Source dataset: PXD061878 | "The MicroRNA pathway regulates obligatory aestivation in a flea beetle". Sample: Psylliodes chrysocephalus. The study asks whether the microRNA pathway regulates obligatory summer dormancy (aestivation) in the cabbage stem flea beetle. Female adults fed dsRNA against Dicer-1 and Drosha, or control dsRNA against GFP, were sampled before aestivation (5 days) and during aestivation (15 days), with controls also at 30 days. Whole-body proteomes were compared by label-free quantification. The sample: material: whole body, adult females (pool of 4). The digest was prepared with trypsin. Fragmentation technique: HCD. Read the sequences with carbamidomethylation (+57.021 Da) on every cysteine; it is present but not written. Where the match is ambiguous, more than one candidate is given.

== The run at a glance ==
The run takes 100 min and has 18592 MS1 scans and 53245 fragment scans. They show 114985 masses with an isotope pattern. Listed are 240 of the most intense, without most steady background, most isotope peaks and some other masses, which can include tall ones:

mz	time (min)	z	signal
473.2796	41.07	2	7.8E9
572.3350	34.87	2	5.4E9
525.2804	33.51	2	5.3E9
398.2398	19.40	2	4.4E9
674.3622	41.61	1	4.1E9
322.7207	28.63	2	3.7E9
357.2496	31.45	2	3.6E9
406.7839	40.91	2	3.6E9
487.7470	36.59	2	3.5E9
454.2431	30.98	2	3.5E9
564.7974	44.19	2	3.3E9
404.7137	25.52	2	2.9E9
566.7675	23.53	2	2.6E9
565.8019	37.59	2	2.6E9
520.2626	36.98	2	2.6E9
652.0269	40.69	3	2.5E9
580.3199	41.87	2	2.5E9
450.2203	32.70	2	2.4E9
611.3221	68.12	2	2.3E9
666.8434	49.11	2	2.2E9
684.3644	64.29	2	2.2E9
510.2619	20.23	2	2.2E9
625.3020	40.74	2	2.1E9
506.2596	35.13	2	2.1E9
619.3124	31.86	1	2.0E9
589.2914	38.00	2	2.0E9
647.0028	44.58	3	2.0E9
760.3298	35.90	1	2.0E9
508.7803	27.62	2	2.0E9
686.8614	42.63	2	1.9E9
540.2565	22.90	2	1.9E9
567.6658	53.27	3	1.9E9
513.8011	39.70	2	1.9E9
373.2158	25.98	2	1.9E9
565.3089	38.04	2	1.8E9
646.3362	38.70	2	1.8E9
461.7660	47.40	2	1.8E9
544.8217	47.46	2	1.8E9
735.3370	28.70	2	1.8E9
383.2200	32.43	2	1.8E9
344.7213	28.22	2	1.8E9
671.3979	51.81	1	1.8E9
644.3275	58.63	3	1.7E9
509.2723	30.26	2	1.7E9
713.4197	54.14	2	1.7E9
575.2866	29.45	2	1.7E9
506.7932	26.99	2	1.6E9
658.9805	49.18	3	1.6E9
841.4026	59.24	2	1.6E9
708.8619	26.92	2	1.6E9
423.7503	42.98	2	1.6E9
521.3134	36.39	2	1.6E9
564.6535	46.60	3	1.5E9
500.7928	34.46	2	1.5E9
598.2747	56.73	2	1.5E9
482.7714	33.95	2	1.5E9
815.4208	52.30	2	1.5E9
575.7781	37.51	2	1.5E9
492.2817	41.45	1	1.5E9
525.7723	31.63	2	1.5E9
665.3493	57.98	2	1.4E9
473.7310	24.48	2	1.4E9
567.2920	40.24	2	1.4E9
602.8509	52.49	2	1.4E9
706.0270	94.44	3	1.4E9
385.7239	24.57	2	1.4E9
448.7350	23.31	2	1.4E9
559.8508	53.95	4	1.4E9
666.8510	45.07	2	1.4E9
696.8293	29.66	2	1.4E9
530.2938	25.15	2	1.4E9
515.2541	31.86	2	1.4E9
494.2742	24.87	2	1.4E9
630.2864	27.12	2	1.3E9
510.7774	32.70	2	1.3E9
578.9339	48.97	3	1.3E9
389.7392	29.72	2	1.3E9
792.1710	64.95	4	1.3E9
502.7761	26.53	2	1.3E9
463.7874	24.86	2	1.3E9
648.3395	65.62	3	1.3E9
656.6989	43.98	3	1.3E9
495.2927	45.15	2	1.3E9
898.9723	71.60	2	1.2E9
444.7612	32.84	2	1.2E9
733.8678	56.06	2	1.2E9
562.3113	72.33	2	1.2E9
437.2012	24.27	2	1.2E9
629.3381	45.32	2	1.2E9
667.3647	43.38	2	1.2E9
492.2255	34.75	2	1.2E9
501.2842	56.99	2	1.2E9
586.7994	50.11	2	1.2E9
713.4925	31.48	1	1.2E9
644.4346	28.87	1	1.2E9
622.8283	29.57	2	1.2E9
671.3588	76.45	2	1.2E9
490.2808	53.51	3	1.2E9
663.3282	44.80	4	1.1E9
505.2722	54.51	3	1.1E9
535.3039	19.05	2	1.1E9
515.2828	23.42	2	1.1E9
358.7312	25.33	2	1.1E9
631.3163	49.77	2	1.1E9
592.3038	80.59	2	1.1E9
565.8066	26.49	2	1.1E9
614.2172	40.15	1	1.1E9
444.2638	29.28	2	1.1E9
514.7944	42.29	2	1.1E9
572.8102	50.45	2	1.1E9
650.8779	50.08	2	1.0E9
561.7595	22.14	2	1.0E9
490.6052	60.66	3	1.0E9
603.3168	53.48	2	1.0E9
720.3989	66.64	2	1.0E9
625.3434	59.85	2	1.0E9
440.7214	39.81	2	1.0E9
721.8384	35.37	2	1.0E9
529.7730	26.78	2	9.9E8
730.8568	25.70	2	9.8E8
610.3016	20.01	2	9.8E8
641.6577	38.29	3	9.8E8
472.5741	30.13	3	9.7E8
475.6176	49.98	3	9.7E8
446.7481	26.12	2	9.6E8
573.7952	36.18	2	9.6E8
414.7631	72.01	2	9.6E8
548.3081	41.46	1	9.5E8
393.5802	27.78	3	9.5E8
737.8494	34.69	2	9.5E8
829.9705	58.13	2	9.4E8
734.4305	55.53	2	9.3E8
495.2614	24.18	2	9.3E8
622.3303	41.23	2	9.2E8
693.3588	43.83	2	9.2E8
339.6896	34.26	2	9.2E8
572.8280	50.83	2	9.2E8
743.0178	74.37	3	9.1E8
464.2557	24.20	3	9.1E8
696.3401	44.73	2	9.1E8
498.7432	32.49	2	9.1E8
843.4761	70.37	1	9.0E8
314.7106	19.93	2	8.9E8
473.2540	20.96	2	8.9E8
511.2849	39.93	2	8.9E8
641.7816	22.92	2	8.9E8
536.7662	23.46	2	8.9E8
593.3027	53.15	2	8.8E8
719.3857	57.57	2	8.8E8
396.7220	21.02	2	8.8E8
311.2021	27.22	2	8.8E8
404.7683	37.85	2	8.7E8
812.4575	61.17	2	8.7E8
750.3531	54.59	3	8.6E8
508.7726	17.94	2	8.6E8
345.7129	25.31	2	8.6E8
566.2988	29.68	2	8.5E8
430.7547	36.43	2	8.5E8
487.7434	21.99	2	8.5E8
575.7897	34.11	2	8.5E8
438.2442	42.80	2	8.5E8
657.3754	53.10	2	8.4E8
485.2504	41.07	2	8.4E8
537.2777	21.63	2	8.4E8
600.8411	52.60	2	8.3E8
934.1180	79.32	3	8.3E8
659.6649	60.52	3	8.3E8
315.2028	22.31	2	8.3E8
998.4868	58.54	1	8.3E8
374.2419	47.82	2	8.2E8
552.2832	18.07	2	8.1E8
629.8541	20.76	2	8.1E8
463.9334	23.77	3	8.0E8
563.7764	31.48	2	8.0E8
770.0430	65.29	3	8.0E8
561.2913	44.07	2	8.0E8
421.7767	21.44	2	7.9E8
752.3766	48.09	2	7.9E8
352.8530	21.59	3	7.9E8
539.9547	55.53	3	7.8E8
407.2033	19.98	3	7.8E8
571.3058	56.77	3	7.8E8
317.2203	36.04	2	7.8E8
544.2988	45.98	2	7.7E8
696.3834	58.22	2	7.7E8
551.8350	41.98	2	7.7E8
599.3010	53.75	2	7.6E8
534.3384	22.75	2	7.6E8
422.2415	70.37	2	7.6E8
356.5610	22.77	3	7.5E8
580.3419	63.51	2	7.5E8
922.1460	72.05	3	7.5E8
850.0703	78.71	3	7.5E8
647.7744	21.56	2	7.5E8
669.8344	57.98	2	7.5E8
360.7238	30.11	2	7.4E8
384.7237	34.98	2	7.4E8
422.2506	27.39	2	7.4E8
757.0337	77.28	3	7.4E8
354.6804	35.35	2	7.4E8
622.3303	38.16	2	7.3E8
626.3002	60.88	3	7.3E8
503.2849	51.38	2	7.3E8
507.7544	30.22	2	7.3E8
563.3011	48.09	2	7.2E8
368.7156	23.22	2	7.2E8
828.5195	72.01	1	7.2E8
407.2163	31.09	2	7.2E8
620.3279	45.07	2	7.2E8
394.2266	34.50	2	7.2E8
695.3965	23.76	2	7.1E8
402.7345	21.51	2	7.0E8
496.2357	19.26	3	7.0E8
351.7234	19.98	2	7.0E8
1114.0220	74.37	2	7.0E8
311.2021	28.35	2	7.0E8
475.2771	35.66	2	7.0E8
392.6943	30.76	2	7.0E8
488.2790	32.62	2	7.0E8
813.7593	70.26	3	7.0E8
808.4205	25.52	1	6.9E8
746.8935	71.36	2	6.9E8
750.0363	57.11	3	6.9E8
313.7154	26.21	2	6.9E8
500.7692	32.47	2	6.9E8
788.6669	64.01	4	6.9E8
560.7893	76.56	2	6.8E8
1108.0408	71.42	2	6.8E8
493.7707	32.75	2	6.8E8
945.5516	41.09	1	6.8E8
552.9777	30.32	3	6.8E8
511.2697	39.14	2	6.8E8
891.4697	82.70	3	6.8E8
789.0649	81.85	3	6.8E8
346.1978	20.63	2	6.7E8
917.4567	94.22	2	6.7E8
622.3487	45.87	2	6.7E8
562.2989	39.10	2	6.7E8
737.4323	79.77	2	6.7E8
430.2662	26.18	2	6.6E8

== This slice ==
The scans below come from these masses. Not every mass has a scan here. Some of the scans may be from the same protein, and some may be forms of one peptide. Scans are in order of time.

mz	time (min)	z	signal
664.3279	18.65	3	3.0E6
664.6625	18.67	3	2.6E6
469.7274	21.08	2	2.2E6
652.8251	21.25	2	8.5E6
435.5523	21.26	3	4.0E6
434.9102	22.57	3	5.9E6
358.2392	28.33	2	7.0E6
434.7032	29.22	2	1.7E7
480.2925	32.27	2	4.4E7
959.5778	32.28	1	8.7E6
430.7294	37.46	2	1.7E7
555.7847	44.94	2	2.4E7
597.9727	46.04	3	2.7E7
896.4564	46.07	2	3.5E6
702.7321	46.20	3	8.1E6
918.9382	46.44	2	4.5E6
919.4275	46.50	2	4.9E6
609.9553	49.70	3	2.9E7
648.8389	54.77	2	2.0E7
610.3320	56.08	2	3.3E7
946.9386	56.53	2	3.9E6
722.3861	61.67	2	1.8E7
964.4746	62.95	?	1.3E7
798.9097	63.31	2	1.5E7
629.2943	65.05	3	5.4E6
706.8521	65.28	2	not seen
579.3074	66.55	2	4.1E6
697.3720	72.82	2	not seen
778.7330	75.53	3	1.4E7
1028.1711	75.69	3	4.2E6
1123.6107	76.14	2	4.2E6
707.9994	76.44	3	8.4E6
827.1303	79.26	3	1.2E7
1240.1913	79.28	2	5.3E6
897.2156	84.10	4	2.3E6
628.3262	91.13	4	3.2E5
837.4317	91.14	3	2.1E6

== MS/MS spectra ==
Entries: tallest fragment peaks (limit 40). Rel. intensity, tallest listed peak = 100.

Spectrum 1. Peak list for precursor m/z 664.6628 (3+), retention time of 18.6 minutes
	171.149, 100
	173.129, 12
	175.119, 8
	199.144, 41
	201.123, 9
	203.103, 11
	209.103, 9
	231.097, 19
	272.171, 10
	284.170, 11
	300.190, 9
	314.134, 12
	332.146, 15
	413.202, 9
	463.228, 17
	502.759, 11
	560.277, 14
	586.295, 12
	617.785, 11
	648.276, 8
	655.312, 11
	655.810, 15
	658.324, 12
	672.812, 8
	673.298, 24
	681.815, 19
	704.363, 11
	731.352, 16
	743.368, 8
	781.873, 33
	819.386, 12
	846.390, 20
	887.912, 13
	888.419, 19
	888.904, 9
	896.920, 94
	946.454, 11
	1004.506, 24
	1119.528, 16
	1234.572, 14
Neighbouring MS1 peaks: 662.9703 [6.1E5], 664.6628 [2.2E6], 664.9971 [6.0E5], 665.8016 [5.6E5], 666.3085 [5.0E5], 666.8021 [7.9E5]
What each peak is:
a2: 171.149
internal VT-CO: 173.129
y1: 175.119
b2: 199.144
internal VT: 201.123
internal TE-CO: 203.103
internal TE: 231.097
b3: 300.190
internal TET-H2O: 314.134
internal TET: 332.146
y4: 463.228
y9++: 502.759
y10++: 560.277
y11++: 617.785
precursor-H2O+++: 658.324
y12-H2O++: 672.812
y12-NH3++: 673.298
y12++: 681.815
y6: 704.363
y13++: 731.352
y14++: 781.873
y7: 819.386
y15++: 846.390
y16-H2O++: 887.912
y16-NH3++: 888.419
y16++: 896.920
y17++: 946.454
y9: 1004.506
y10: 1119.528
y11: 1234.572
ID: VVTETVQDN[Deamidated]GKDQLSNSR selected as M+1 (confidence 75%); anything else (confidence 25%)

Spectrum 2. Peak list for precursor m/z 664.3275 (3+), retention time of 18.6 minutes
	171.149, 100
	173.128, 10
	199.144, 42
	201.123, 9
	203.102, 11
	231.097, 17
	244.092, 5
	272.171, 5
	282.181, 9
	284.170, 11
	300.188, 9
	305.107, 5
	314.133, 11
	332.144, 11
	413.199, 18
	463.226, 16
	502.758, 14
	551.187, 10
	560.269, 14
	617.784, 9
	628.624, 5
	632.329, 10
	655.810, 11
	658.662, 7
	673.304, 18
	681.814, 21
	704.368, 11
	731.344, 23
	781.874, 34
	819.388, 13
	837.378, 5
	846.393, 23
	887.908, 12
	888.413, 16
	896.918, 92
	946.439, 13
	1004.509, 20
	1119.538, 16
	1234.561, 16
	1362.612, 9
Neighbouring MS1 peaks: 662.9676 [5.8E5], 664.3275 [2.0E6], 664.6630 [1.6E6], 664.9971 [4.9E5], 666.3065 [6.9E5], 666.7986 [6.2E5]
What each peak is:
a2: 171.149
internal VT-CO: 173.128
b2: 199.144
internal VT: 201.123
internal TE-CO: 203.102
internal TE: 231.097
internal QD: 244.092
b3-H2O: 282.181
b3: 300.188
internal TET-H2O: 314.133
internal TET: 332.144
y4: 463.226
y9++: 502.758
y10++: 560.269
y11++: 617.784
y12-NH3++: 673.304
y12++: 681.814
y6: 704.368
y13++: 731.344
y14++: 781.874
y7: 819.388
y15-H2O++: 837.378
y15++: 846.393
y16-H2O++: 887.908
y16-NH3++: 888.413
y16++: 896.918
y17++: 946.439
y9: 1004.509
y10: 1119.538
y11: 1234.561
y12: 1362.612
ID: VVTETVQDN[Deamidated]GKDQLSNSR (confidence 99%)

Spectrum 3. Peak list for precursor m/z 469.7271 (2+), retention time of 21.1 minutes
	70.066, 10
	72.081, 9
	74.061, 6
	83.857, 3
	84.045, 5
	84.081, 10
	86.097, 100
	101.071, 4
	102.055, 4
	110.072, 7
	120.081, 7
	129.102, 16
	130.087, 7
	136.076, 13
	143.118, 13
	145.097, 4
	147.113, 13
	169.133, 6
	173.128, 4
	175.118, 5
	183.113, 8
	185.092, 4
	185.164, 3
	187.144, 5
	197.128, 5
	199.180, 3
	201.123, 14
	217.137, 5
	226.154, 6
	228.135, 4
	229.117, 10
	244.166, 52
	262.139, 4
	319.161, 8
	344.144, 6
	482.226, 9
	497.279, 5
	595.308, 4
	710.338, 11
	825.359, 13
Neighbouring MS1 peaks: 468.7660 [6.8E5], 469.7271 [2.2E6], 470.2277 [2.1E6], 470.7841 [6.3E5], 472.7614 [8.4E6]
What each peak is:
Imm-K-NH3: 84.081
Imm-L/I: 86.097
y1-H2O: 129.102
y1-NH3: 130.087
Imm-Y: 136.076
y1: 147.113
a2: 201.123
b2: 229.117
y2: 262.139
y3: 319.161
b3: 344.144
y4: 482.226
y5: 595.308
y6: 710.338
y7: 825.359
ID: IDDIYGDK (confidence 99%)

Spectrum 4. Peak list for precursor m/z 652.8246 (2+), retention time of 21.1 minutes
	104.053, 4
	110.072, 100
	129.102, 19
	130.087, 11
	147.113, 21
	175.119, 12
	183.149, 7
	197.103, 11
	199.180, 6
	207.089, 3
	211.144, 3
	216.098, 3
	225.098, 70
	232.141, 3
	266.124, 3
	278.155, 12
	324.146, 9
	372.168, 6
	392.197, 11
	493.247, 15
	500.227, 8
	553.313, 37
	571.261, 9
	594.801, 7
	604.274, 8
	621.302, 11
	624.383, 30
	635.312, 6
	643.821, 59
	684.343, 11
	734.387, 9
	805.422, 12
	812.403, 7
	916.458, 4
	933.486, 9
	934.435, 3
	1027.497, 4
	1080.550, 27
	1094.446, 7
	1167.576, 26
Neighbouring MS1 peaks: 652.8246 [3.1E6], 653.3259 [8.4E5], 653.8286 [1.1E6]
What each peak is:
Imm-M: 104.053
Imm-H: 110.072
y1-H2O: 129.102
y1-NH3: 130.087
y1: 147.113
a2: 197.103
b2-H2O: 207.089
internal TN: 216.098
b2: 225.098
y2: 278.155
b3: 372.168
y3: 392.197
y4: 493.247
b4: 500.227
b5: 571.261
y5-NH3: 604.274
y5: 621.302
precursor-H2O++: 643.821
b6: 684.343
y6: 734.387
y7: 805.422
b7: 812.403
y8-NH3: 916.458
y8: 933.486
b9: 1027.497
y9: 1080.550
y10: 1167.576
ID: HSFQALQTNMK (confidence 99%)

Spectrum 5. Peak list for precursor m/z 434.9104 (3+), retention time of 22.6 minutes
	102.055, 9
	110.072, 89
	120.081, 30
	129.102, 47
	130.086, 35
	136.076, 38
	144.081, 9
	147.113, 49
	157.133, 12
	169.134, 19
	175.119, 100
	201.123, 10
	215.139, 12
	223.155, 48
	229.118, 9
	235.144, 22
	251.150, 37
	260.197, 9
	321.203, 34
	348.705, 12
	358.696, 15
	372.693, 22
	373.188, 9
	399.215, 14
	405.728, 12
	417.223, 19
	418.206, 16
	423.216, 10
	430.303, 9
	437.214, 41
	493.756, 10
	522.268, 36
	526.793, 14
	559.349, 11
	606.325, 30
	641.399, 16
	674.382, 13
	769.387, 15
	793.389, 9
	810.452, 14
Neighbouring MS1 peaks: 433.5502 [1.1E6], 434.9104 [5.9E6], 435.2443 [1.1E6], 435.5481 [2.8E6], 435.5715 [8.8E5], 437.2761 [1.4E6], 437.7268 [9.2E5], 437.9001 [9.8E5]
What each peak is:
Imm-E: 102.055
Imm-H: 110.072
y1-H2O: 129.102
y1-NH3: 130.086
y1: 147.113
a2: 223.155
b2: 251.150
y2: 260.197
y6++: 348.705
b7++: 372.693
y8++: 405.728
y4: 430.303
b8++: 437.214
b9++: 493.756
b10++: 522.268
y10++: 526.793
y5: 559.349
y8: 810.452
ID: HILEGGHELGIK (confidence 99%)

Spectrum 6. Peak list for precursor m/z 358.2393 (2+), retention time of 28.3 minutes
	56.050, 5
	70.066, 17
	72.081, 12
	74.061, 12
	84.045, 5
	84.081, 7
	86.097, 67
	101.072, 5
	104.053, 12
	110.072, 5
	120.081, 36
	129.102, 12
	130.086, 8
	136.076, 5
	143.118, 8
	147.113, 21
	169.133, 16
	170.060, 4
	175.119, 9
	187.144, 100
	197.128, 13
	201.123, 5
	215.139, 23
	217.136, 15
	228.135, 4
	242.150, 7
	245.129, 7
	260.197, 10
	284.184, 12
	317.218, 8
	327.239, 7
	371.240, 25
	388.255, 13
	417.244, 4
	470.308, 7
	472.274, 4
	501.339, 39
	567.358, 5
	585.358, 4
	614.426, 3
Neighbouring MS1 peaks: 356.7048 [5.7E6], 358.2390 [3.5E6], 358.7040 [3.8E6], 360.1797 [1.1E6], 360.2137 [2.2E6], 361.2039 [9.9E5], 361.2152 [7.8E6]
What each peak is:
a1: 74.061
Imm-K-NH3: 84.081
Imm-L/I: 86.097
y1-H2O: 129.102
y1-NH3: 130.086
y1: 147.113
a2: 187.144
b2-H2O: 197.128
b2: 215.139
internal LAG: 242.150
y2: 260.197
y3: 317.218
y4: 388.255
y5: 501.339
y6: 614.426
ID: TLLAGIK (confidence 98%)

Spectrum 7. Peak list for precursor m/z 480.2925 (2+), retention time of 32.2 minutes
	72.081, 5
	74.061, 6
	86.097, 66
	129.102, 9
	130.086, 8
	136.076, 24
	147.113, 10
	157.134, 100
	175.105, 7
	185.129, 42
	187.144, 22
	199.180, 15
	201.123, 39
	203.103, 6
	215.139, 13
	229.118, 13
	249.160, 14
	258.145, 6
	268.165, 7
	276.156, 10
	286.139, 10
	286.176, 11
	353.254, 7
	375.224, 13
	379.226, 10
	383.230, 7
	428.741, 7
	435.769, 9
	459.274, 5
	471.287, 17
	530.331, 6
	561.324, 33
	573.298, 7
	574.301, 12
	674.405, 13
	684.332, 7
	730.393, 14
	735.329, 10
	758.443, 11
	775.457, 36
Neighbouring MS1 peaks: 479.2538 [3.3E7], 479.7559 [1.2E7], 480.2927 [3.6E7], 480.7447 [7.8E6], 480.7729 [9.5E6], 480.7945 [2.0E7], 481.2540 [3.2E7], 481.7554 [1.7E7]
What each peak is:
Imm-V: 72.081
Imm-T: 74.061
Imm-L/I: 86.097
y1-H2O: 129.102
y1-NH3: 130.086
y1: 147.113
a2: 157.134
b2: 185.129
internal LT-CO: 187.144
internal IS: 201.123
internal LT: 215.139
internal VE: 229.118
y2-H2O: 258.145
b3-H2O: 268.165
y2: 276.156
b3: 286.176
y3: 375.224
y7-H2O++: 379.226
y8-H2O++: 435.769
precursor-H2O++: 471.287
y5: 561.324
y6: 674.405
y7: 775.457
ID: ALTISVVEK (confidence 99%)

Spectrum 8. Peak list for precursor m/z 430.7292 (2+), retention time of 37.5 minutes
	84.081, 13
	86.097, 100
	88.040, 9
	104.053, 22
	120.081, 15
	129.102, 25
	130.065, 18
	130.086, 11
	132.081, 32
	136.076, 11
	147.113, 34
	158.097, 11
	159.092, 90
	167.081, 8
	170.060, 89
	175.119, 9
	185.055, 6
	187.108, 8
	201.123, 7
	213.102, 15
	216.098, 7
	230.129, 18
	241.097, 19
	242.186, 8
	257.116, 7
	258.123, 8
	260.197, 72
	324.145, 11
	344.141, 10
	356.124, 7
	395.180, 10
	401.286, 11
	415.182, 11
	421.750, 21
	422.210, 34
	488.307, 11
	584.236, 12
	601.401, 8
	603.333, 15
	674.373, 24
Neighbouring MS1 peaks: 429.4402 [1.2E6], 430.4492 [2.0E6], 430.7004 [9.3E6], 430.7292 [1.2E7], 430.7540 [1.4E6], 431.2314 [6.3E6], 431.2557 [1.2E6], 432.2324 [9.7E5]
What each peak is:
Imm-K-NH3: 84.081
Imm-L/I: 86.097
Imm-D: 88.040
y1-H2O: 129.102
y1-NH3: 130.086
y1: 147.113
Imm-W: 159.092
a2: 230.129
y2-H2O: 242.186
b2: 258.123
y2: 260.197
internal ADLD: 415.182
y4: 488.307
y5: 603.333
y6: 674.373
ID: WADLDLK (confidence 99%)

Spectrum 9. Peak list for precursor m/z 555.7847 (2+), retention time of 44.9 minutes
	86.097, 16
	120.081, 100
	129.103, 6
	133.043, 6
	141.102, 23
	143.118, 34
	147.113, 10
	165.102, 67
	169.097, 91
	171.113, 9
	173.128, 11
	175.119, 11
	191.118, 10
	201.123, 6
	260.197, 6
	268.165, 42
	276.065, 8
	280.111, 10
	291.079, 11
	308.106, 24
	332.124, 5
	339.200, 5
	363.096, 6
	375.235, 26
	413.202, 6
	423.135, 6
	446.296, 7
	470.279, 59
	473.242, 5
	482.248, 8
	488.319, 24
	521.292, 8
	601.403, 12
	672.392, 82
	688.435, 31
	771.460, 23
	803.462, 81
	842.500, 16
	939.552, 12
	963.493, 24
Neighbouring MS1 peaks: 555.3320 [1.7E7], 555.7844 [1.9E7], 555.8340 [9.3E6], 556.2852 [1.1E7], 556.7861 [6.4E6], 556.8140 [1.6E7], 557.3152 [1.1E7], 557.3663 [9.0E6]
What each peak is:
Imm-L/I: 86.097
Imm-F: 120.081
Imm-C(cam): 133.043
internal SL-CO: 173.128
y1: 175.119
internal SL: 201.123
internal CD: 276.065
a2: 280.111
b2: 308.106
internal CDS: 363.096
y3: 375.235
b3: 423.135
y8-H2O++: 473.242
y8++: 482.248
y4: 488.319
y5: 601.403
y6: 688.435
y7: 803.462
y8: 963.493
ID: FCDSLISIR (confidence 99%)
Likely interfering peptide: GLPAVPESVLK, charge 2, m/z 555.33; its peaks: y1 147.113, b2 171.113, y2 260.197, b3 268.165, b4 339.200, y4 446.296, y6 672.392, y7 771.460, y8 842.500, y9 939.552

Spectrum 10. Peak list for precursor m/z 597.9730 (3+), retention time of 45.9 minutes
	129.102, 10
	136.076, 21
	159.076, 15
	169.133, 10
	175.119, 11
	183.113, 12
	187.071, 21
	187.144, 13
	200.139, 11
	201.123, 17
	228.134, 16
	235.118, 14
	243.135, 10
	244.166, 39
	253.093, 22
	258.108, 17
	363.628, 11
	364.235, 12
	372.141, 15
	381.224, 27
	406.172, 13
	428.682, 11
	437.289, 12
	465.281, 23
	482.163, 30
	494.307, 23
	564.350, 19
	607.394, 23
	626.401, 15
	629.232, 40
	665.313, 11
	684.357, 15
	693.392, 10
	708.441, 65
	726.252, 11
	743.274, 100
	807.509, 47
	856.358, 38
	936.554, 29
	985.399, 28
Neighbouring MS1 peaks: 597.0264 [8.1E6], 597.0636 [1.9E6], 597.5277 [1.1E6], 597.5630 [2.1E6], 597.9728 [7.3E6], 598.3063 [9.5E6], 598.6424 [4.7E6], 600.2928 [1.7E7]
What each peak is:
y1-H2O: 129.102
internal VT-H2O: 183.113
internal NI-CO: 200.139
internal VT: 201.123
internal NI: 228.134
internal HP: 235.118
internal IE: 243.135
y2: 244.166
b2: 253.093
b6-NH3++: 363.628
internal LLH: 364.235
b6++: 372.141
y3: 381.224
b7++: 428.682
internal TLLH: 465.281
b4: 482.163
y4: 494.307
y5: 607.394
b5: 629.232
y6: 708.441
b6-NH3: 726.252
b6: 743.274
y7: 807.509
b7: 856.358
y8: 936.554
b8: 985.399
ID: DHDNFNIEVTLLHPK (confidence 99%)

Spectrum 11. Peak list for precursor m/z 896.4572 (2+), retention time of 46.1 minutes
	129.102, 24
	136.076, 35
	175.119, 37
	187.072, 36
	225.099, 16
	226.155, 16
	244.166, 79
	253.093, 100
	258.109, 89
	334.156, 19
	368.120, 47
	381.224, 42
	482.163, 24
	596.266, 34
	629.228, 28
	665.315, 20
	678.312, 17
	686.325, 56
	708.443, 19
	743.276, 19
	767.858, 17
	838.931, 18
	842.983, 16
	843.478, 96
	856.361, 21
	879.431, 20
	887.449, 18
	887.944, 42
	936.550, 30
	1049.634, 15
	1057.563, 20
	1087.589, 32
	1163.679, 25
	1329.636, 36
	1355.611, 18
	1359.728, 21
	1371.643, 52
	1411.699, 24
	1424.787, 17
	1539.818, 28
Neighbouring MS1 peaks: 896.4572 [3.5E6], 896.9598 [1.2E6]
The same neutral mass as scan 10, at another charge and at about the same time. Shared peaks include that scan's b4, b5, b6, b7, y2, y3, y6 and y8.
What each peak is:
y1-H2O: 129.102
a2: 225.099
y2-H2O: 226.155
y2: 244.166
b2: 253.093
b3: 368.120
y3: 381.224
b4: 482.163
b5: 629.228
y6: 708.443
b6: 743.276
b7: 856.361
precursor-H2O++: 887.449
precursor-NH3++: 887.944
y8: 936.550
y9: 1049.634
y10: 1163.679
y12: 1424.787
y13: 1539.818
ID: DHDNFNIEVTLLHPK (confidence 99%)

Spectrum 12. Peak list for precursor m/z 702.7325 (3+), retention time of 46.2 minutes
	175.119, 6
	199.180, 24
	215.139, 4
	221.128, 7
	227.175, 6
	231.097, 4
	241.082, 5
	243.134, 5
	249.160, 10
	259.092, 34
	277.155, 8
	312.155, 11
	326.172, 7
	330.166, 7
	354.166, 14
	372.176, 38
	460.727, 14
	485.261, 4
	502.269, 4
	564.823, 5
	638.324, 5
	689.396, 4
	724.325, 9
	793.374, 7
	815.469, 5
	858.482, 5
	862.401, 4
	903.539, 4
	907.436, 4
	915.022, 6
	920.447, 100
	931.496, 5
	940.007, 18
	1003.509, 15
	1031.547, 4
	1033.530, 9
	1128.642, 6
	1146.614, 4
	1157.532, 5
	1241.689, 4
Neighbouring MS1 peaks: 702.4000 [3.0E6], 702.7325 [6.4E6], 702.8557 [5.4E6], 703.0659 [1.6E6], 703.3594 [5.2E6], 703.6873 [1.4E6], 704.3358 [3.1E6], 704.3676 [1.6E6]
What each peak is:
y1: 175.119
a2: 249.160
b2: 277.155
y10++: 564.823
y6: 689.396
y15++: 858.482
y16++: 915.022
y10: 1128.642
ID: LYLSHLLHPQTISVVQTR selected as M+1 (confidence 40%); anything else (confidence 60%)

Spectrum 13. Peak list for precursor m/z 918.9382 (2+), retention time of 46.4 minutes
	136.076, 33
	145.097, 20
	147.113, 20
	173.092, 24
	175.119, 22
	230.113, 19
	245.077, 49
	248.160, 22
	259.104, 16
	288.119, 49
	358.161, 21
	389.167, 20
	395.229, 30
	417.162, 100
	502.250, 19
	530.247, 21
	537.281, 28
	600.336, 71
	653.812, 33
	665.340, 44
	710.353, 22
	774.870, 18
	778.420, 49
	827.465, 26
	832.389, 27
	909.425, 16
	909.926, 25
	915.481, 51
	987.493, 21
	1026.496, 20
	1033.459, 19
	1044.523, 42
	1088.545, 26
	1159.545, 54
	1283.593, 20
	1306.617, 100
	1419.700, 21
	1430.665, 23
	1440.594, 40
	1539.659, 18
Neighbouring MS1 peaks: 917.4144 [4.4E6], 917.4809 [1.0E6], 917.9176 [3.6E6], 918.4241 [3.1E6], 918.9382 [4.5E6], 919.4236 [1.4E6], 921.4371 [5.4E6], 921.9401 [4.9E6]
What each peak is:
a2: 145.097
b2: 173.092
y1: 175.119
internal DE: 245.077
b3: 288.119
internal DEI: 358.161
a4: 389.167
b4: 417.162
a5: 502.250
b5: 530.247
y4: 537.281
y10++: 653.812
y5: 665.340
y11++: 710.353
y12++: 774.870
y6: 778.420
y13++: 832.389
precursor-H2O++: 909.425
precursor-NH3++: 909.926
y7: 915.481
y8: 1044.523
y9: 1159.545
y10: 1306.617
y11: 1419.700
ID: TADEIFDEHLQNFTR selected as M+1 (confidence 99%)

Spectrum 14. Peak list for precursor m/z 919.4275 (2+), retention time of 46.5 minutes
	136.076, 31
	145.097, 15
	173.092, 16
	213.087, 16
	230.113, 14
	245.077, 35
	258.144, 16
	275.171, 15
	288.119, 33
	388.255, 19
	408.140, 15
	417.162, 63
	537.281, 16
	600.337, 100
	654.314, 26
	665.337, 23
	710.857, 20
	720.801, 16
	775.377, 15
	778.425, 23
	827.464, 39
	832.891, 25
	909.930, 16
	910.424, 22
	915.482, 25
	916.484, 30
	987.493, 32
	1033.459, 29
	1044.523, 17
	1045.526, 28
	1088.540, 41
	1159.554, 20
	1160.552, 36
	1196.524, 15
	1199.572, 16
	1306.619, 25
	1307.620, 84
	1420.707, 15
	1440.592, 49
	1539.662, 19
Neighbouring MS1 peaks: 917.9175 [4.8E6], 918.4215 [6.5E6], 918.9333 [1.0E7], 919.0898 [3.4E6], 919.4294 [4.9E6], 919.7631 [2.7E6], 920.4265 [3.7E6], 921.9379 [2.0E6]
What each peak is:
a2: 145.097
b2: 173.092
b3: 288.119
b4: 417.162
y4: 537.281
y5: 665.337
y6: 778.425
y7: 915.482
y7 isotope: 916.484
y8: 1044.523
y8 isotope: 1045.526
y9: 1159.554
y9 isotope: 1160.552
y10: 1306.619
y10 isotope: 1307.620
ID: TADEIFDEHLQNFTR selected as M+2 (confidence 90%)

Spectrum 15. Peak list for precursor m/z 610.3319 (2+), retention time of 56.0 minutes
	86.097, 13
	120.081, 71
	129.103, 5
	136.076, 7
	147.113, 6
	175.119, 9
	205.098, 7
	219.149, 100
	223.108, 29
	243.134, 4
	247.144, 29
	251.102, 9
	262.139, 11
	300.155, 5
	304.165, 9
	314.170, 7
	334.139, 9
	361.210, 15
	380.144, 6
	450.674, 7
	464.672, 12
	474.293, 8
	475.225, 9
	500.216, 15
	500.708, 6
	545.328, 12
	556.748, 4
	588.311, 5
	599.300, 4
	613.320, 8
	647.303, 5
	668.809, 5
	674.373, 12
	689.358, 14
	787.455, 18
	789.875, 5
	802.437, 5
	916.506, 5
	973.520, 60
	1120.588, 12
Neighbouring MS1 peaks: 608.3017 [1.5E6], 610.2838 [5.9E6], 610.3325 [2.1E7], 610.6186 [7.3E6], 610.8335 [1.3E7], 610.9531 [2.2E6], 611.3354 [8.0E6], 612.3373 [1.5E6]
What each peak is:
Imm-L/I: 86.097
Imm-F: 120.081
y1-H2O: 129.103
y1: 147.113
internal FG: 205.098
a2: 219.149
internal EL: 243.134
b2: 247.144
y2: 262.139
internal GEL: 300.155
b3: 304.165
internal LEA: 314.170
internal FGE: 334.139
y3: 361.210
y4: 474.293
y5: 545.328
y6: 674.373
y7: 787.455
y8: 916.506
y9: 973.520
y10: 1120.588
ID: VFGELEAIVDK (confidence 99%)

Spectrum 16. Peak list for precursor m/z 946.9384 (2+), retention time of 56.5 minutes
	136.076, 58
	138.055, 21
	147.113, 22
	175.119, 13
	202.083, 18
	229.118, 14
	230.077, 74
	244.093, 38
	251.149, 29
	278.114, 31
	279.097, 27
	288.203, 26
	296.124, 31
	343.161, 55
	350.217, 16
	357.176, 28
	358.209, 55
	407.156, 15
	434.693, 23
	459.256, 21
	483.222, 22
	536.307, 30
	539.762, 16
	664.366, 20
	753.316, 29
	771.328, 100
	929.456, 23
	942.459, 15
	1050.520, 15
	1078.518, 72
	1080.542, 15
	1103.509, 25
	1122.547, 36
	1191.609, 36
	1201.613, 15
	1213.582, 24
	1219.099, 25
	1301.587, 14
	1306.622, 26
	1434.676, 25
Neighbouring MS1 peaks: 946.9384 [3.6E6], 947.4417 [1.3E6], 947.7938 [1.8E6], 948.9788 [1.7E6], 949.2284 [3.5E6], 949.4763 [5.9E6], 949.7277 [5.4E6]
What each peak is:
Imm-Y: 136.076
internal LD: 229.118
internal DQ: 244.093
b2: 251.149
y2-H2O: 278.114
y2-NH3: 279.097
y2: 296.124
b3: 350.217
internal LDQ: 357.176
internal DQY: 407.156
b7++: 434.693
b8++: 483.222
internal PPILD: 536.307
b9++: 539.762
internal PPILDQ: 664.366
b6-H2O: 753.316
b6: 771.328
a9: 1050.520
b9: 1078.518
y9: 1122.547
b10: 1191.609
b11: 1306.622
b12: 1434.676
ID: HLVCTCPPILDQYNY (confidence 99%)

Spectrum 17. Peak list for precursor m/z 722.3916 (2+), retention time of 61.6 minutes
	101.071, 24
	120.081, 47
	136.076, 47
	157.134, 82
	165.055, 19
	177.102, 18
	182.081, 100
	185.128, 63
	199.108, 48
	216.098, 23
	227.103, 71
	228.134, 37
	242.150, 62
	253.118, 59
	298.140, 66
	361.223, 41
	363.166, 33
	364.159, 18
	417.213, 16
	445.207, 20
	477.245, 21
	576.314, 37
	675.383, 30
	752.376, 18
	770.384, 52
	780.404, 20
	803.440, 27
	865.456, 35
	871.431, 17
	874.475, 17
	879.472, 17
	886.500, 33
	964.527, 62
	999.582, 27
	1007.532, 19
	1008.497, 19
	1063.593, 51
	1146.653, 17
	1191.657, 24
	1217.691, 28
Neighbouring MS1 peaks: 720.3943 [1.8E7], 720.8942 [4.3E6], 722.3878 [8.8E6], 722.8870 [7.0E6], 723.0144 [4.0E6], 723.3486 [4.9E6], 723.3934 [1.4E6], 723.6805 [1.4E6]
What each peak is:
Imm-Q: 101.071
Imm-F: 120.081
a2: 199.108
b2: 227.103
b3: 298.140
a4: 417.213
b4: 445.207
y8: 886.500
y9: 999.582
y10: 1146.653
y11: 1217.691
ID: PEAFLDIANQVVK (confidence 60%); anything else (confidence 40%)

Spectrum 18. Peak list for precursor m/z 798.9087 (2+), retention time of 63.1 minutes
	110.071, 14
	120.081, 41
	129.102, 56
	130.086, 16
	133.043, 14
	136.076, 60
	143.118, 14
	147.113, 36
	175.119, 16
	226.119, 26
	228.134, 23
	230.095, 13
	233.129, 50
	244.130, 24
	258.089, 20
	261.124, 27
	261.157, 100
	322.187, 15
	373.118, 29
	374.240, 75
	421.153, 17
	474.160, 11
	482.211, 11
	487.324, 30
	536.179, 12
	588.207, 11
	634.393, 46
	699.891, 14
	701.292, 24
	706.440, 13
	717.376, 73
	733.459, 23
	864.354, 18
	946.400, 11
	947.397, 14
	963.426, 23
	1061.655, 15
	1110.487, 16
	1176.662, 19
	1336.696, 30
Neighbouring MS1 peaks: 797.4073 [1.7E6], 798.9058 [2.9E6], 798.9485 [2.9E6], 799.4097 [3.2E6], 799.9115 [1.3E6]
What each peak is:
Imm-F: 120.081
y1-H2O: 129.102
y1-NH3: 130.086
Imm-C(cam): 133.043
Imm-Y: 136.076
y1: 147.113
internal NL: 228.134
internal PC-CO: 230.095
a2: 233.129
y2-NH3: 244.130
internal PC: 258.089
b2: 261.124
y2: 261.157
internal PCD: 373.118
y3: 374.240
b3: 421.153
y4: 487.324
b4: 536.179
internal PCDTN: 588.207
y5: 634.393
internal PCDTNL: 701.292
y12++: 717.376
y6: 733.459
b7: 864.354
b8-NH3: 946.400
b8: 963.426
b9: 1110.487
y10: 1176.662
y11: 1336.696
ID: YPCDTNLVFILNK (confidence 99%)

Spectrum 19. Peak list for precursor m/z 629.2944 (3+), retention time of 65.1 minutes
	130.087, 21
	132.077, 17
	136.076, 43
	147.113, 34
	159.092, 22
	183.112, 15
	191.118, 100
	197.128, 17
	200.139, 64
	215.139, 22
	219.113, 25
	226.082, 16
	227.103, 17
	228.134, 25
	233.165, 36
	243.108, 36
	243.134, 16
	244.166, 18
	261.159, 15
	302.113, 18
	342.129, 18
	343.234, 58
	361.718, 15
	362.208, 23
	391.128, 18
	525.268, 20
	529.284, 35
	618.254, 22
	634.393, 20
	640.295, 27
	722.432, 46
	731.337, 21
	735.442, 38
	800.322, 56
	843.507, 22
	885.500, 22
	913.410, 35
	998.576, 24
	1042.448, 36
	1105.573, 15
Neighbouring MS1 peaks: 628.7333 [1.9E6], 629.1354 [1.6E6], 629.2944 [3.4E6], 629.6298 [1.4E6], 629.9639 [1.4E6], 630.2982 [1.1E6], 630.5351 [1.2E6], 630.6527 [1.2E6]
What each peak is:
y1-NH3: 130.087
Imm-Y: 136.076
y1: 147.113
a2: 200.139
b2: 228.134
y3: 362.208
internal TEC: 391.128
y4: 525.268
b5: 618.254
y5: 640.295
b6: 731.337
y6: 800.322
y7: 913.410
y8: 1042.448
ID: NITECLLELCDYSQK (confidence 99%)

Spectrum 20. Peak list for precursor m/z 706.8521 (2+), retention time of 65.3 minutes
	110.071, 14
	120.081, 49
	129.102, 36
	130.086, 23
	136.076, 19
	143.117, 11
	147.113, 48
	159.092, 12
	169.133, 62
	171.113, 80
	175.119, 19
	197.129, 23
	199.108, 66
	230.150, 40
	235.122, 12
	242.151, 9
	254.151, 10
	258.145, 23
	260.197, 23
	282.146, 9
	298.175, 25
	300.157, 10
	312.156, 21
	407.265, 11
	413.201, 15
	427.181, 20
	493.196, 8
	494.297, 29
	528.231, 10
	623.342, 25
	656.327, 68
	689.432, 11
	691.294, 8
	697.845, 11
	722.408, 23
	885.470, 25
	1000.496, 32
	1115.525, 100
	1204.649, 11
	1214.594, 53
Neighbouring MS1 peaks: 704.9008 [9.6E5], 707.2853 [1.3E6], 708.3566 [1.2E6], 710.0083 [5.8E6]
What each peak is:
Imm-F: 120.081
y1-H2O: 129.102
y1-NH3: 130.086
Imm-Y: 136.076
y1: 147.113
internal PV-CO: 169.133
a2: 171.113
internal PV: 197.129
b2: 199.108
y2: 260.197
b3: 298.175
internal PVD: 312.156
y3: 407.265
b4: 413.201
internal PVDD: 427.181
internal VDDY: 493.196
y4: 494.297
b5: 528.231
y5: 623.342
y11++: 656.327
b6: 691.294
precursor-H2O++: 697.845
y6: 722.408
y7: 885.470
y8: 1000.496
y9: 1115.525
y10: 1214.594
ID: TPVDDYVESFIK (confidence 99%)

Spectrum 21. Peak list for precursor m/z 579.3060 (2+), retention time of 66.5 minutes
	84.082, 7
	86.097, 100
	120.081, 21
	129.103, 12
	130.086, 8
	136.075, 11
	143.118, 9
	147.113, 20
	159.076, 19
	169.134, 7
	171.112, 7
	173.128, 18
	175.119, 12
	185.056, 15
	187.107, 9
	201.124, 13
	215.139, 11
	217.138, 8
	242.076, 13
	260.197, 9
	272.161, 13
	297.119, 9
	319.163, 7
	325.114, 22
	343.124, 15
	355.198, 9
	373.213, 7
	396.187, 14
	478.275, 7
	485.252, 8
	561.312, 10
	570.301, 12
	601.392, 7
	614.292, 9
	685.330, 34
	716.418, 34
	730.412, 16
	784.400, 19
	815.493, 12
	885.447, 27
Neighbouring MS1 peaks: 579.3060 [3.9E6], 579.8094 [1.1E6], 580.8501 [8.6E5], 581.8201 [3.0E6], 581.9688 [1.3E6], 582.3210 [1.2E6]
What each peak is:
Imm-K-NH3: 84.082
Imm-L/I: 86.097
y1-H2O: 129.103
y1-NH3: 130.086
y1: 147.113
internal GT: 159.076
internal TV-CO: 173.128
b2: 185.056
internal TV: 201.124
b3: 242.076
y2: 260.197
b4-H2O: 325.114
b4: 343.124
y9-H2O++: 478.275
precursor-H2O++: 570.301
y5: 601.392
y6: 716.418
y7: 815.493
ID: SN[Ammonia-loss]GTVDIDLLK (confidence 75%); anything else (confidence 25%)

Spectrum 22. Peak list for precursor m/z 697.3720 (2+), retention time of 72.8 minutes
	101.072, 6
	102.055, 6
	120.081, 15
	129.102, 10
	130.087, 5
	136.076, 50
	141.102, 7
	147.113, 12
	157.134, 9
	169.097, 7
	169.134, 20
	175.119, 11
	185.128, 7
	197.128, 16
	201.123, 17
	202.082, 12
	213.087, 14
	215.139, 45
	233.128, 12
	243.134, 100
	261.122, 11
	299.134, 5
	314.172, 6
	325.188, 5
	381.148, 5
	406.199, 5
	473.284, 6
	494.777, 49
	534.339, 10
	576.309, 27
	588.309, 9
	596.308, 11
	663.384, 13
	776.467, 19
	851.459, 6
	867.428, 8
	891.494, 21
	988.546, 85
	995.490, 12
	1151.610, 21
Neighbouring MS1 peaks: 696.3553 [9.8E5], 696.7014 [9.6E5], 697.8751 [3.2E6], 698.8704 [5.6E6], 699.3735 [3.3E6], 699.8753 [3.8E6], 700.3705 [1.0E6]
What each peak is:
Imm-E: 102.055
Imm-F: 120.081
Imm-Y: 136.076
y1: 175.119
internal PD: 213.087
a2: 215.139
internal YP-CO: 233.128
b2: 243.134
internal YP: 261.122
b3: 406.199
y8++: 494.777
y4: 534.339
y9++: 576.309
y5: 663.384
y6: 776.467
y7: 891.494
y8: 988.546
y9: 1151.610
ID: LEYPDIEFLVR (confidence 99%)

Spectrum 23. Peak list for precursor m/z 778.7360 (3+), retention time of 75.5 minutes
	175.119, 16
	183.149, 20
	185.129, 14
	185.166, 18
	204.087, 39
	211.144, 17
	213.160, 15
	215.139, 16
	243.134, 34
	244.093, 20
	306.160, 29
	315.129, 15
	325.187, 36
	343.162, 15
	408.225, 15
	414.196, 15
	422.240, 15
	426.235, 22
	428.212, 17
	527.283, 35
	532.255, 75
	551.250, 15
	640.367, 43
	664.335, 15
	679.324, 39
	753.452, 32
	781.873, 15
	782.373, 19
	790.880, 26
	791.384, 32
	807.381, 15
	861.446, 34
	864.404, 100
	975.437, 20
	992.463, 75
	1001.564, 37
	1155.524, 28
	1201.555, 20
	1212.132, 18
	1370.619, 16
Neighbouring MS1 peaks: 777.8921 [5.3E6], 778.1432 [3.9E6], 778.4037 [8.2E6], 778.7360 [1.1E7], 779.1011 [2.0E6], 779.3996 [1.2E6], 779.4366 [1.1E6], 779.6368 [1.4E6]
What each peak is:
y1: 175.119
internal LP-CO: 183.149
b2: 185.129
internal VL-CO: 185.166
internal LP: 211.144
internal VL: 213.160
internal DQ: 244.093
y2: 306.160
internal ADQ: 315.129
internal PLN: 325.187
internal DQV: 343.162
internal ADQV: 414.196
internal PLNT: 426.235
b4: 428.212
b5: 527.283
y4: 532.255
b6: 640.367
y5: 679.324
b7: 753.452
y13-H2O++: 781.873
y13-NH3++: 782.373
y13++: 790.880
y13++ isotope: 791.384
y6: 807.381
y7: 864.404
y8-NH3: 975.437
y8: 992.463
y9: 1155.524
y11: 1370.619
ID: LADQVLLPLNTYQGQFPEMR selected as M+1 (confidence 99%)

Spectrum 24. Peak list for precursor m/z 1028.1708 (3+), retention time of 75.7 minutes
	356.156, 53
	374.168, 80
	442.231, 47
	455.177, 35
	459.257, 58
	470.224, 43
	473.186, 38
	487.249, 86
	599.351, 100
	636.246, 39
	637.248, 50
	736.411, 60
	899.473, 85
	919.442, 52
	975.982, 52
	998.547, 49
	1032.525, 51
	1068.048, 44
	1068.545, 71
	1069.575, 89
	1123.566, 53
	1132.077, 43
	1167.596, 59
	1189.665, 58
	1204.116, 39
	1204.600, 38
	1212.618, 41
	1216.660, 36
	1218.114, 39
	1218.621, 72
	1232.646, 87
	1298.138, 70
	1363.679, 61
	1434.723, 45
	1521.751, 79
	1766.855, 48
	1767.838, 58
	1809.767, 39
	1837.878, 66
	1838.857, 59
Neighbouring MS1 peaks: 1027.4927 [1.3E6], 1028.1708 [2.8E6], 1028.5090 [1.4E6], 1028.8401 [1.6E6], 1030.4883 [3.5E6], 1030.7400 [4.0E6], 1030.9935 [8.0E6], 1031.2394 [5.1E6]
What each peak is:
b4-H2O: 356.156
b4: 374.168
a5: 459.257
b5-NH3: 470.224
b5: 487.249
y6: 599.351
y7: 736.411
y8: 899.473
y17++: 919.442
y18++: 975.982
y9: 998.547
y19++: 1032.525
y20++: 1068.048
y20++ isotope: 1068.545
y10: 1069.575
y21-NH3++: 1123.566
y21++: 1132.077
y22++: 1167.596
y23++: 1218.114
y23++ isotope: 1218.621
y11: 1232.646
y24++: 1298.138
y12: 1363.679
y13: 1434.723
y14: 1521.751
y16: 1766.855
y17: 1837.878
ID: ATSNICTAQALLANMSAMYAVYHGPQGLK selected as M+1 (confidence 99%)

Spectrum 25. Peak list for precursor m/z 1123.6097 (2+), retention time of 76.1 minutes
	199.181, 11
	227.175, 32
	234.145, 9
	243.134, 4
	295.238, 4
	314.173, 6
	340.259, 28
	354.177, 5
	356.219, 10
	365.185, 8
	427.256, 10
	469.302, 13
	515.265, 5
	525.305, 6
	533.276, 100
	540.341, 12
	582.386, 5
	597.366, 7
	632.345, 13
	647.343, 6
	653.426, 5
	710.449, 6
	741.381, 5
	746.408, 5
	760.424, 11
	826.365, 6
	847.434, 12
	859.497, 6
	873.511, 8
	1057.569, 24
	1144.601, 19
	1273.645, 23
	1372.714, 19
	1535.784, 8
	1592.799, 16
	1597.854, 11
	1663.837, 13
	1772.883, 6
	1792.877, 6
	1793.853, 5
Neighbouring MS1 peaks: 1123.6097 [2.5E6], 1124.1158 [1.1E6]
What each peak is:
a2: 199.181
b2: 227.175
y2: 234.145
internal LE: 243.134
internal LEA: 314.173
b3: 340.259
internal LLE: 356.219
y3: 365.185
internal LLEA: 427.256
internal LLLE: 469.302
y5-H2O: 515.265
internal PISQV: 525.305
y5: 533.276
b5: 582.386
y6: 632.345
b6: 653.426
b7: 710.449
y8: 847.434
b8: 873.511
y10: 1057.569
y11: 1144.601
y12: 1273.645
y13: 1372.714
y14: 1535.784
y15: 1592.799
y16: 1663.837
y17: 1792.877
ID: ILLLEAGYVESPISQVPAMSK selected as M+1 (confidence 99%)

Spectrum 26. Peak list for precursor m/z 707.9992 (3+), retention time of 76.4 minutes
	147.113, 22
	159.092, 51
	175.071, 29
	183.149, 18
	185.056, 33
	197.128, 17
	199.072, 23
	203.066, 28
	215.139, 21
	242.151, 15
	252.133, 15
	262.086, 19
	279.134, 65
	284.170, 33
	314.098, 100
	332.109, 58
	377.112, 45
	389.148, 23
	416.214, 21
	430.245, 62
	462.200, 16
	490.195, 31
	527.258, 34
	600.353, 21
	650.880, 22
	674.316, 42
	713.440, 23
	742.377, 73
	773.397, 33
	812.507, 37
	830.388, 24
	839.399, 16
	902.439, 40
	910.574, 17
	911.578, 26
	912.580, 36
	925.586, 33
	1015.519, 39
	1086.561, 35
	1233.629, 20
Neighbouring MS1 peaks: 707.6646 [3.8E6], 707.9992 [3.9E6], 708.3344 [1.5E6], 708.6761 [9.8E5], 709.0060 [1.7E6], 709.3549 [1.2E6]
What each peak is:
y1: 147.113
Imm-W: 159.092
y6: 742.377
y14-H2O++: 830.388
y14++: 839.399
ID: GVWTPTAMEFMQPSFYTK selected as M+1 (confidence 35%); anything else (confidence 65%)

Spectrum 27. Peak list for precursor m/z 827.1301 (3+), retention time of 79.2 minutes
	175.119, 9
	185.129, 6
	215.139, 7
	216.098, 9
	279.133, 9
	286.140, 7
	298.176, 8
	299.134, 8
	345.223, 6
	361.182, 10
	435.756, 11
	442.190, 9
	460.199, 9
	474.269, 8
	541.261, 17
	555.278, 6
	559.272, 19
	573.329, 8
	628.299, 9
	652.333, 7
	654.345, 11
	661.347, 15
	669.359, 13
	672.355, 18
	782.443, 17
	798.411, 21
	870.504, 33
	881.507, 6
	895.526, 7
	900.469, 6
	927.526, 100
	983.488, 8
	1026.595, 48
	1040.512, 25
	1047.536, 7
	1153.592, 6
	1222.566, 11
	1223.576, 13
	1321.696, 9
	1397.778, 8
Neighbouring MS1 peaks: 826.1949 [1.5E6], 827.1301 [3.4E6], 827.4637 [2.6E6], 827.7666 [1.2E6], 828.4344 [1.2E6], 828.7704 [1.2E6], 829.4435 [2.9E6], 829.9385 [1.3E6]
What each peak is:
y1: 175.119
internal TI: 215.139
b3: 286.140
internal PVT: 298.176
y3: 361.182
y8++: 435.756
b5-H2O: 442.190
b5: 460.199
y4: 474.269
b6-H2O: 541.261
b6: 559.272
y5: 573.329
b7-H2O: 654.345
b7: 672.355
y8: 870.504
y9: 927.526
y10: 1026.595
y14: 1397.778
ID: VADSSVIPVTISGNLVGPSIVIGER (confidence 99%)

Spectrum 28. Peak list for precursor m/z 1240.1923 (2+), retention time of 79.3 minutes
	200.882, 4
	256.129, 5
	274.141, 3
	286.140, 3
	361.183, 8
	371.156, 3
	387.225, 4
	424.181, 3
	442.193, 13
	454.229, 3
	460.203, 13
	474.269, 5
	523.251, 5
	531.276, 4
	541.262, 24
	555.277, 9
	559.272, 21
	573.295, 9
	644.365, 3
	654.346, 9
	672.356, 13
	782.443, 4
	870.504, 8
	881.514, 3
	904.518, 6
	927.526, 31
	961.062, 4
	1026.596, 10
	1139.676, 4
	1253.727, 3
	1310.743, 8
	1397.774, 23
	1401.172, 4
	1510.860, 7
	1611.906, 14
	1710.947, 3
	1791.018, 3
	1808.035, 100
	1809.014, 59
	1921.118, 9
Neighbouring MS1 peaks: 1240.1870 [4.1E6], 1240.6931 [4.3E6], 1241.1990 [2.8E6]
The same neutral mass as scan 27, in a different charge state and at about the same time. Shared peaks include scan 27's b6, b7, y3, y4, y8, y9, y10 and y14.
What each peak is:
internal SSV-H2O: 256.129
internal SSV: 274.141
b3: 286.140
y3: 361.183
internal SSVI: 387.225
b5-H2O: 442.193
b5: 460.203
y4: 474.269
a6: 531.276
b6-H2O: 541.262
b6: 559.272
a7: 644.365
b7-H2O: 654.346
b7: 672.356
y8: 870.504
y18++: 904.518
y9: 927.526
y19++: 961.062
y10: 1026.596
y11: 1139.676
y12: 1253.727
y13: 1310.743
y14: 1397.774
y15: 1510.860
y16: 1611.906
y18: 1808.035
y19: 1921.118
ID: VADSSVIPVTISGNLVGPSIVIGER (confidence 99%)

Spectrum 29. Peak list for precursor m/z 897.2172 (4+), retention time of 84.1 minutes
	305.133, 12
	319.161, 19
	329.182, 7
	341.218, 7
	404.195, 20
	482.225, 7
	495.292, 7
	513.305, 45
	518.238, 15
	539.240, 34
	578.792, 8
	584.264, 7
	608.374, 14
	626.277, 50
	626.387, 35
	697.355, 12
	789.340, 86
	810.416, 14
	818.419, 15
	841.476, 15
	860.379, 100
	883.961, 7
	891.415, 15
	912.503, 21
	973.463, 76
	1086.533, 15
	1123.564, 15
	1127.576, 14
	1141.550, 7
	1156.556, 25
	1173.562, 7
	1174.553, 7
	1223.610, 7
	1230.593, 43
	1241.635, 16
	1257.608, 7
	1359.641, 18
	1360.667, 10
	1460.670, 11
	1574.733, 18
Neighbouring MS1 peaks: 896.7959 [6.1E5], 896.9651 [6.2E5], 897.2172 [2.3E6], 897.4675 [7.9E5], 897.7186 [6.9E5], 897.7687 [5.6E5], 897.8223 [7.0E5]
What each peak is:
y6-NH3++: 305.133
y3: 319.161
internal TQV: 329.182
internal QVL: 341.218
y4: 482.225
b5-H2O: 495.292
b5: 513.305
y5: 539.240
b6-H2O: 608.374
y6: 626.277
b6: 626.387
y7: 789.340
b8: 841.476
y8: 860.379
b9: 912.503
y9: 973.463
y10: 1086.533
y11-NH3: 1156.556
y11: 1173.562
y12: 1230.593
b13: 1241.635
y13: 1359.641
y14: 1460.670
y15: 1574.733
ID: ALTQVLSQANTGGVETTLLLNTEGSLLAYSGYGDK selected as M+1 (confidence 98%)

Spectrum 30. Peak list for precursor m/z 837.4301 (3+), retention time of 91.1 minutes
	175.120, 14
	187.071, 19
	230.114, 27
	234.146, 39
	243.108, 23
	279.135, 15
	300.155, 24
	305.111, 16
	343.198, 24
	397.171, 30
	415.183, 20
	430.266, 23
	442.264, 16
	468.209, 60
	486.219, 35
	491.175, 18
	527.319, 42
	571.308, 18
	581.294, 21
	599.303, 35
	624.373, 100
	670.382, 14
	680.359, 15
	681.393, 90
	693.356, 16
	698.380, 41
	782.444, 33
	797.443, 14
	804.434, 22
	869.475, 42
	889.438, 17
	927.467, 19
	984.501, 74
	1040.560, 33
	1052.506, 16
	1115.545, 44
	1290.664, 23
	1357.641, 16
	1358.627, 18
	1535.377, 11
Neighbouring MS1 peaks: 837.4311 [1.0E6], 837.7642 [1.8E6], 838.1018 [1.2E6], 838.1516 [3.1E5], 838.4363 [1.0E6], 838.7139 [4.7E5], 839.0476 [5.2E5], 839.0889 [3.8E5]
What each peak is:
b2: 187.071
internal TQ: 230.114
y2: 234.146
internal NQ: 243.108
b3: 300.155
internal TQL: 343.198
b4-H2O: 397.171
b4: 415.183
y4: 430.266
internal IVTQ: 442.264
b5-H2O: 468.209
b5: 486.219
y5: 527.319
a6: 571.308
b6-H2O: 581.294
b6: 599.303
y6: 624.373
a7: 670.382
b7-H2O: 680.359
y7: 681.393
b7: 698.380
y8: 782.444
y9: 869.475
y10: 984.501
b10: 1040.560
y11: 1115.545
y13: 1357.641
ID: EGLDAIVTQLLNQMDSTGPPPVSK (confidence 99%)

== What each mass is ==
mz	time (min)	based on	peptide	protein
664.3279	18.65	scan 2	VVTETVQDN[Deamidated]GKDQLSNSR	Uncharacterized protein (A0A9P0CLT3)
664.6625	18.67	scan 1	VVTETVQDN[Deamidated]GKDQLSNSR selected as M+1 (uncertain)	Uncharacterized protein (A0A9P0CLT3), if the peptide is right
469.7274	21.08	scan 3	IDDIYGDK	Glycine cleavage system P protein (A0A9P0GHQ2)
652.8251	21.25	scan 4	HSFQALQTNMK	Endophilin-A (A0A9P0GBG8)
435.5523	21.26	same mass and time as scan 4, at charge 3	HSFQALQTNMK	Endophilin-A (A0A9P0GBG8)
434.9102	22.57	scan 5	HILEGGHELGIK	Glucose-methanol-choline oxidoreductase N-terminal domain-containing protein (A0A9P0GFY0)
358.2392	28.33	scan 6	TLLAGIK	Glucose-methanol-choline oxidoreductase N-terminal domain-containing protein (A0A9P0GFY0)
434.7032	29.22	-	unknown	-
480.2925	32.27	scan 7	ALTISVVEK	Uncharacterized protein (A0A9P0CLT3)
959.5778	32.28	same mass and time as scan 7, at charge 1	ALTISVVEK	Uncharacterized protein (A0A9P0CLT3)
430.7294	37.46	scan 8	WADLDLK	Glucose-methanol-choline oxidoreductase N-terminal domain-containing protein (A0A9P0GFY0)
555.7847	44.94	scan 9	FCDSLISIR	Glycine cleavage system P protein (A0A9P0GHQ2)
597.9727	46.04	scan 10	DHDNFNIEVTLLHPK	Glucose-methanol-choline oxidoreductase N-terminal domain-containing protein (A0A9P0GFY0)
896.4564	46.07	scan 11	DHDNFNIEVTLLHPK	Glucose-methanol-choline oxidoreductase N-terminal domain-containing protein (A0A9P0GFY0)
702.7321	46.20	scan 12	LYLSHLLHPQTISVVQTR selected as M+1 (only a guess)	Glycine cleavage system P protein (A0A9P0GHQ2), if the peptide is right
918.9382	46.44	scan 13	TADEIFDEHLQNFTR selected as M+1	Endophilin-A (A0A9P0GBG8)
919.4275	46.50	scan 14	TADEIFDEHLQNFTR selected as M+2	Endophilin-A (A0A9P0GBG8)
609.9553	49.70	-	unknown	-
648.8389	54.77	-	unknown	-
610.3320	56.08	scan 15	VFGELEAIVDK	Endophilin-A (A0A9P0GBG8)
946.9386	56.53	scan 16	HLVCTCPPILDQYNY	Glycine cleavage system P protein (A0A9P0GHQ2)
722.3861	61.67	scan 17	PEAFLDIANQVVK (uncertain)	Trimeric intracellular cation channel type 1B.1 (A0A9P0CDR7), if the peptide is right
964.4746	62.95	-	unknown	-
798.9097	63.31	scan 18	YPCDTNLVFILNK	Uncharacterized protein (A0A9P0CLT3)
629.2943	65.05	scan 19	NITECLLELCDYSQK	Uncharacterized protein (A0A9P0CLT3)
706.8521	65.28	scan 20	TPVDDYVESFIK	Glucose-methanol-choline oxidoreductase N-terminal domain-containing protein (A0A9P0GFY0)
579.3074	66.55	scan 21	SN[Ammonia-loss]GTVDIDLLK (uncertain)	Glycine cleavage system P protein (A0A9P0GHQ2), if the peptide is right
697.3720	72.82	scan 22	LEYPDIEFLVR	Glucose-methanol-choline oxidoreductase N-terminal domain-containing protein (A0A9P0GFY0)
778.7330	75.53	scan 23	LADQVLLPLNTYQGQFPEMR selected as M+1	Endophilin-A (A0A9P0GBG8)
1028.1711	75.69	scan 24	ATSNICTAQALLANMSAMYAVYHGPQGLK selected as M+1	Glycine cleavage system P protein (A0A9P0GHQ2)
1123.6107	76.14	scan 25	ILLLEAGYVESPISQVPAMSK selected as M+1	Glucose-methanol-choline oxidoreductase N-terminal domain-containing protein (A0A9P0GFY0)
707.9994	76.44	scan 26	GVWTPTAMEFMQPSFYTK selected as M+1 (only a guess)	Trimeric intracellular cation channel type 1B.1 (A0A9P0CDR7), if the peptide is right
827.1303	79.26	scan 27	VADSSVIPVTISGNLVGPSIVIGER	Glucose-methanol-choline oxidoreductase N-terminal domain-containing protein (A0A9P0GFY0)
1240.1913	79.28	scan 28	VADSSVIPVTISGNLVGPSIVIGER	Glucose-methanol-choline oxidoreductase N-terminal domain-containing protein (A0A9P0GFY0)
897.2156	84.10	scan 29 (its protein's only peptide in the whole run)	ALTQVLSQANTGGVETTLLLNTEGSLLAYSGYGDK selected as M+1	Ragulator complex protein LAMTOR2 homolog (A0A9P0CS58) (rests on one peptide)
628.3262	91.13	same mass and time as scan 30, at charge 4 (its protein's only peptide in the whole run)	EGLDAIVTQLLNQMDSTGPPPVSK	RING-type E3 ubiquitin transferase (A0A9P0GFV9) (rests on one peptide)
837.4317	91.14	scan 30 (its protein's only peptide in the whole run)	EGLDAIVTQLLNQMDSTGPPPVSK	RING-type E3 ubiquitin transferase (A0A9P0GFV9) (rests on one peptide)

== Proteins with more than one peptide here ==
- Scans 2, 7, 18 and 19: 4 peptides of Uncharacterized protein (PSYICH_LOCUS1639, A0A9P0CLT3). These scans cover residues 5-22, 233-245, 299-307 and 309-323 of its 328 residues. Scan 1 may belong here too.
- Scans 3, 9, 16 and 24: 4 peptides of Glycine cleavage system P protein (PSYICH_LOCUS14010, A0A9P0GHQ2). These scans cover residues 350-378, 892-900 and 962-984 of its 984 residues. Scans 12 and 21 may belong here too.
- Scans 4, 13, 14, 15 and 23: 4 peptides of Endophilin-A (PSYICH_LOCUS9731, A0A9P0GBG8). These scans cover residues 34-48, 113-132, 150-160 and 224-234 of its 470 residues.
- Scans 5, 6, 8, 10, 11, 20, 22, 25, 27 and 28: 8 peptides of Glucose-methanol-choline oxidoreductase N-terminal domain-containing protein (PSYICH_LOCUS8790, A0A9P0GFY0). These scans cover residues 19-30, 88-108, 166-172, 219-230, 409-419, 447-461, 494-500 and 578-602 of its 612 residues.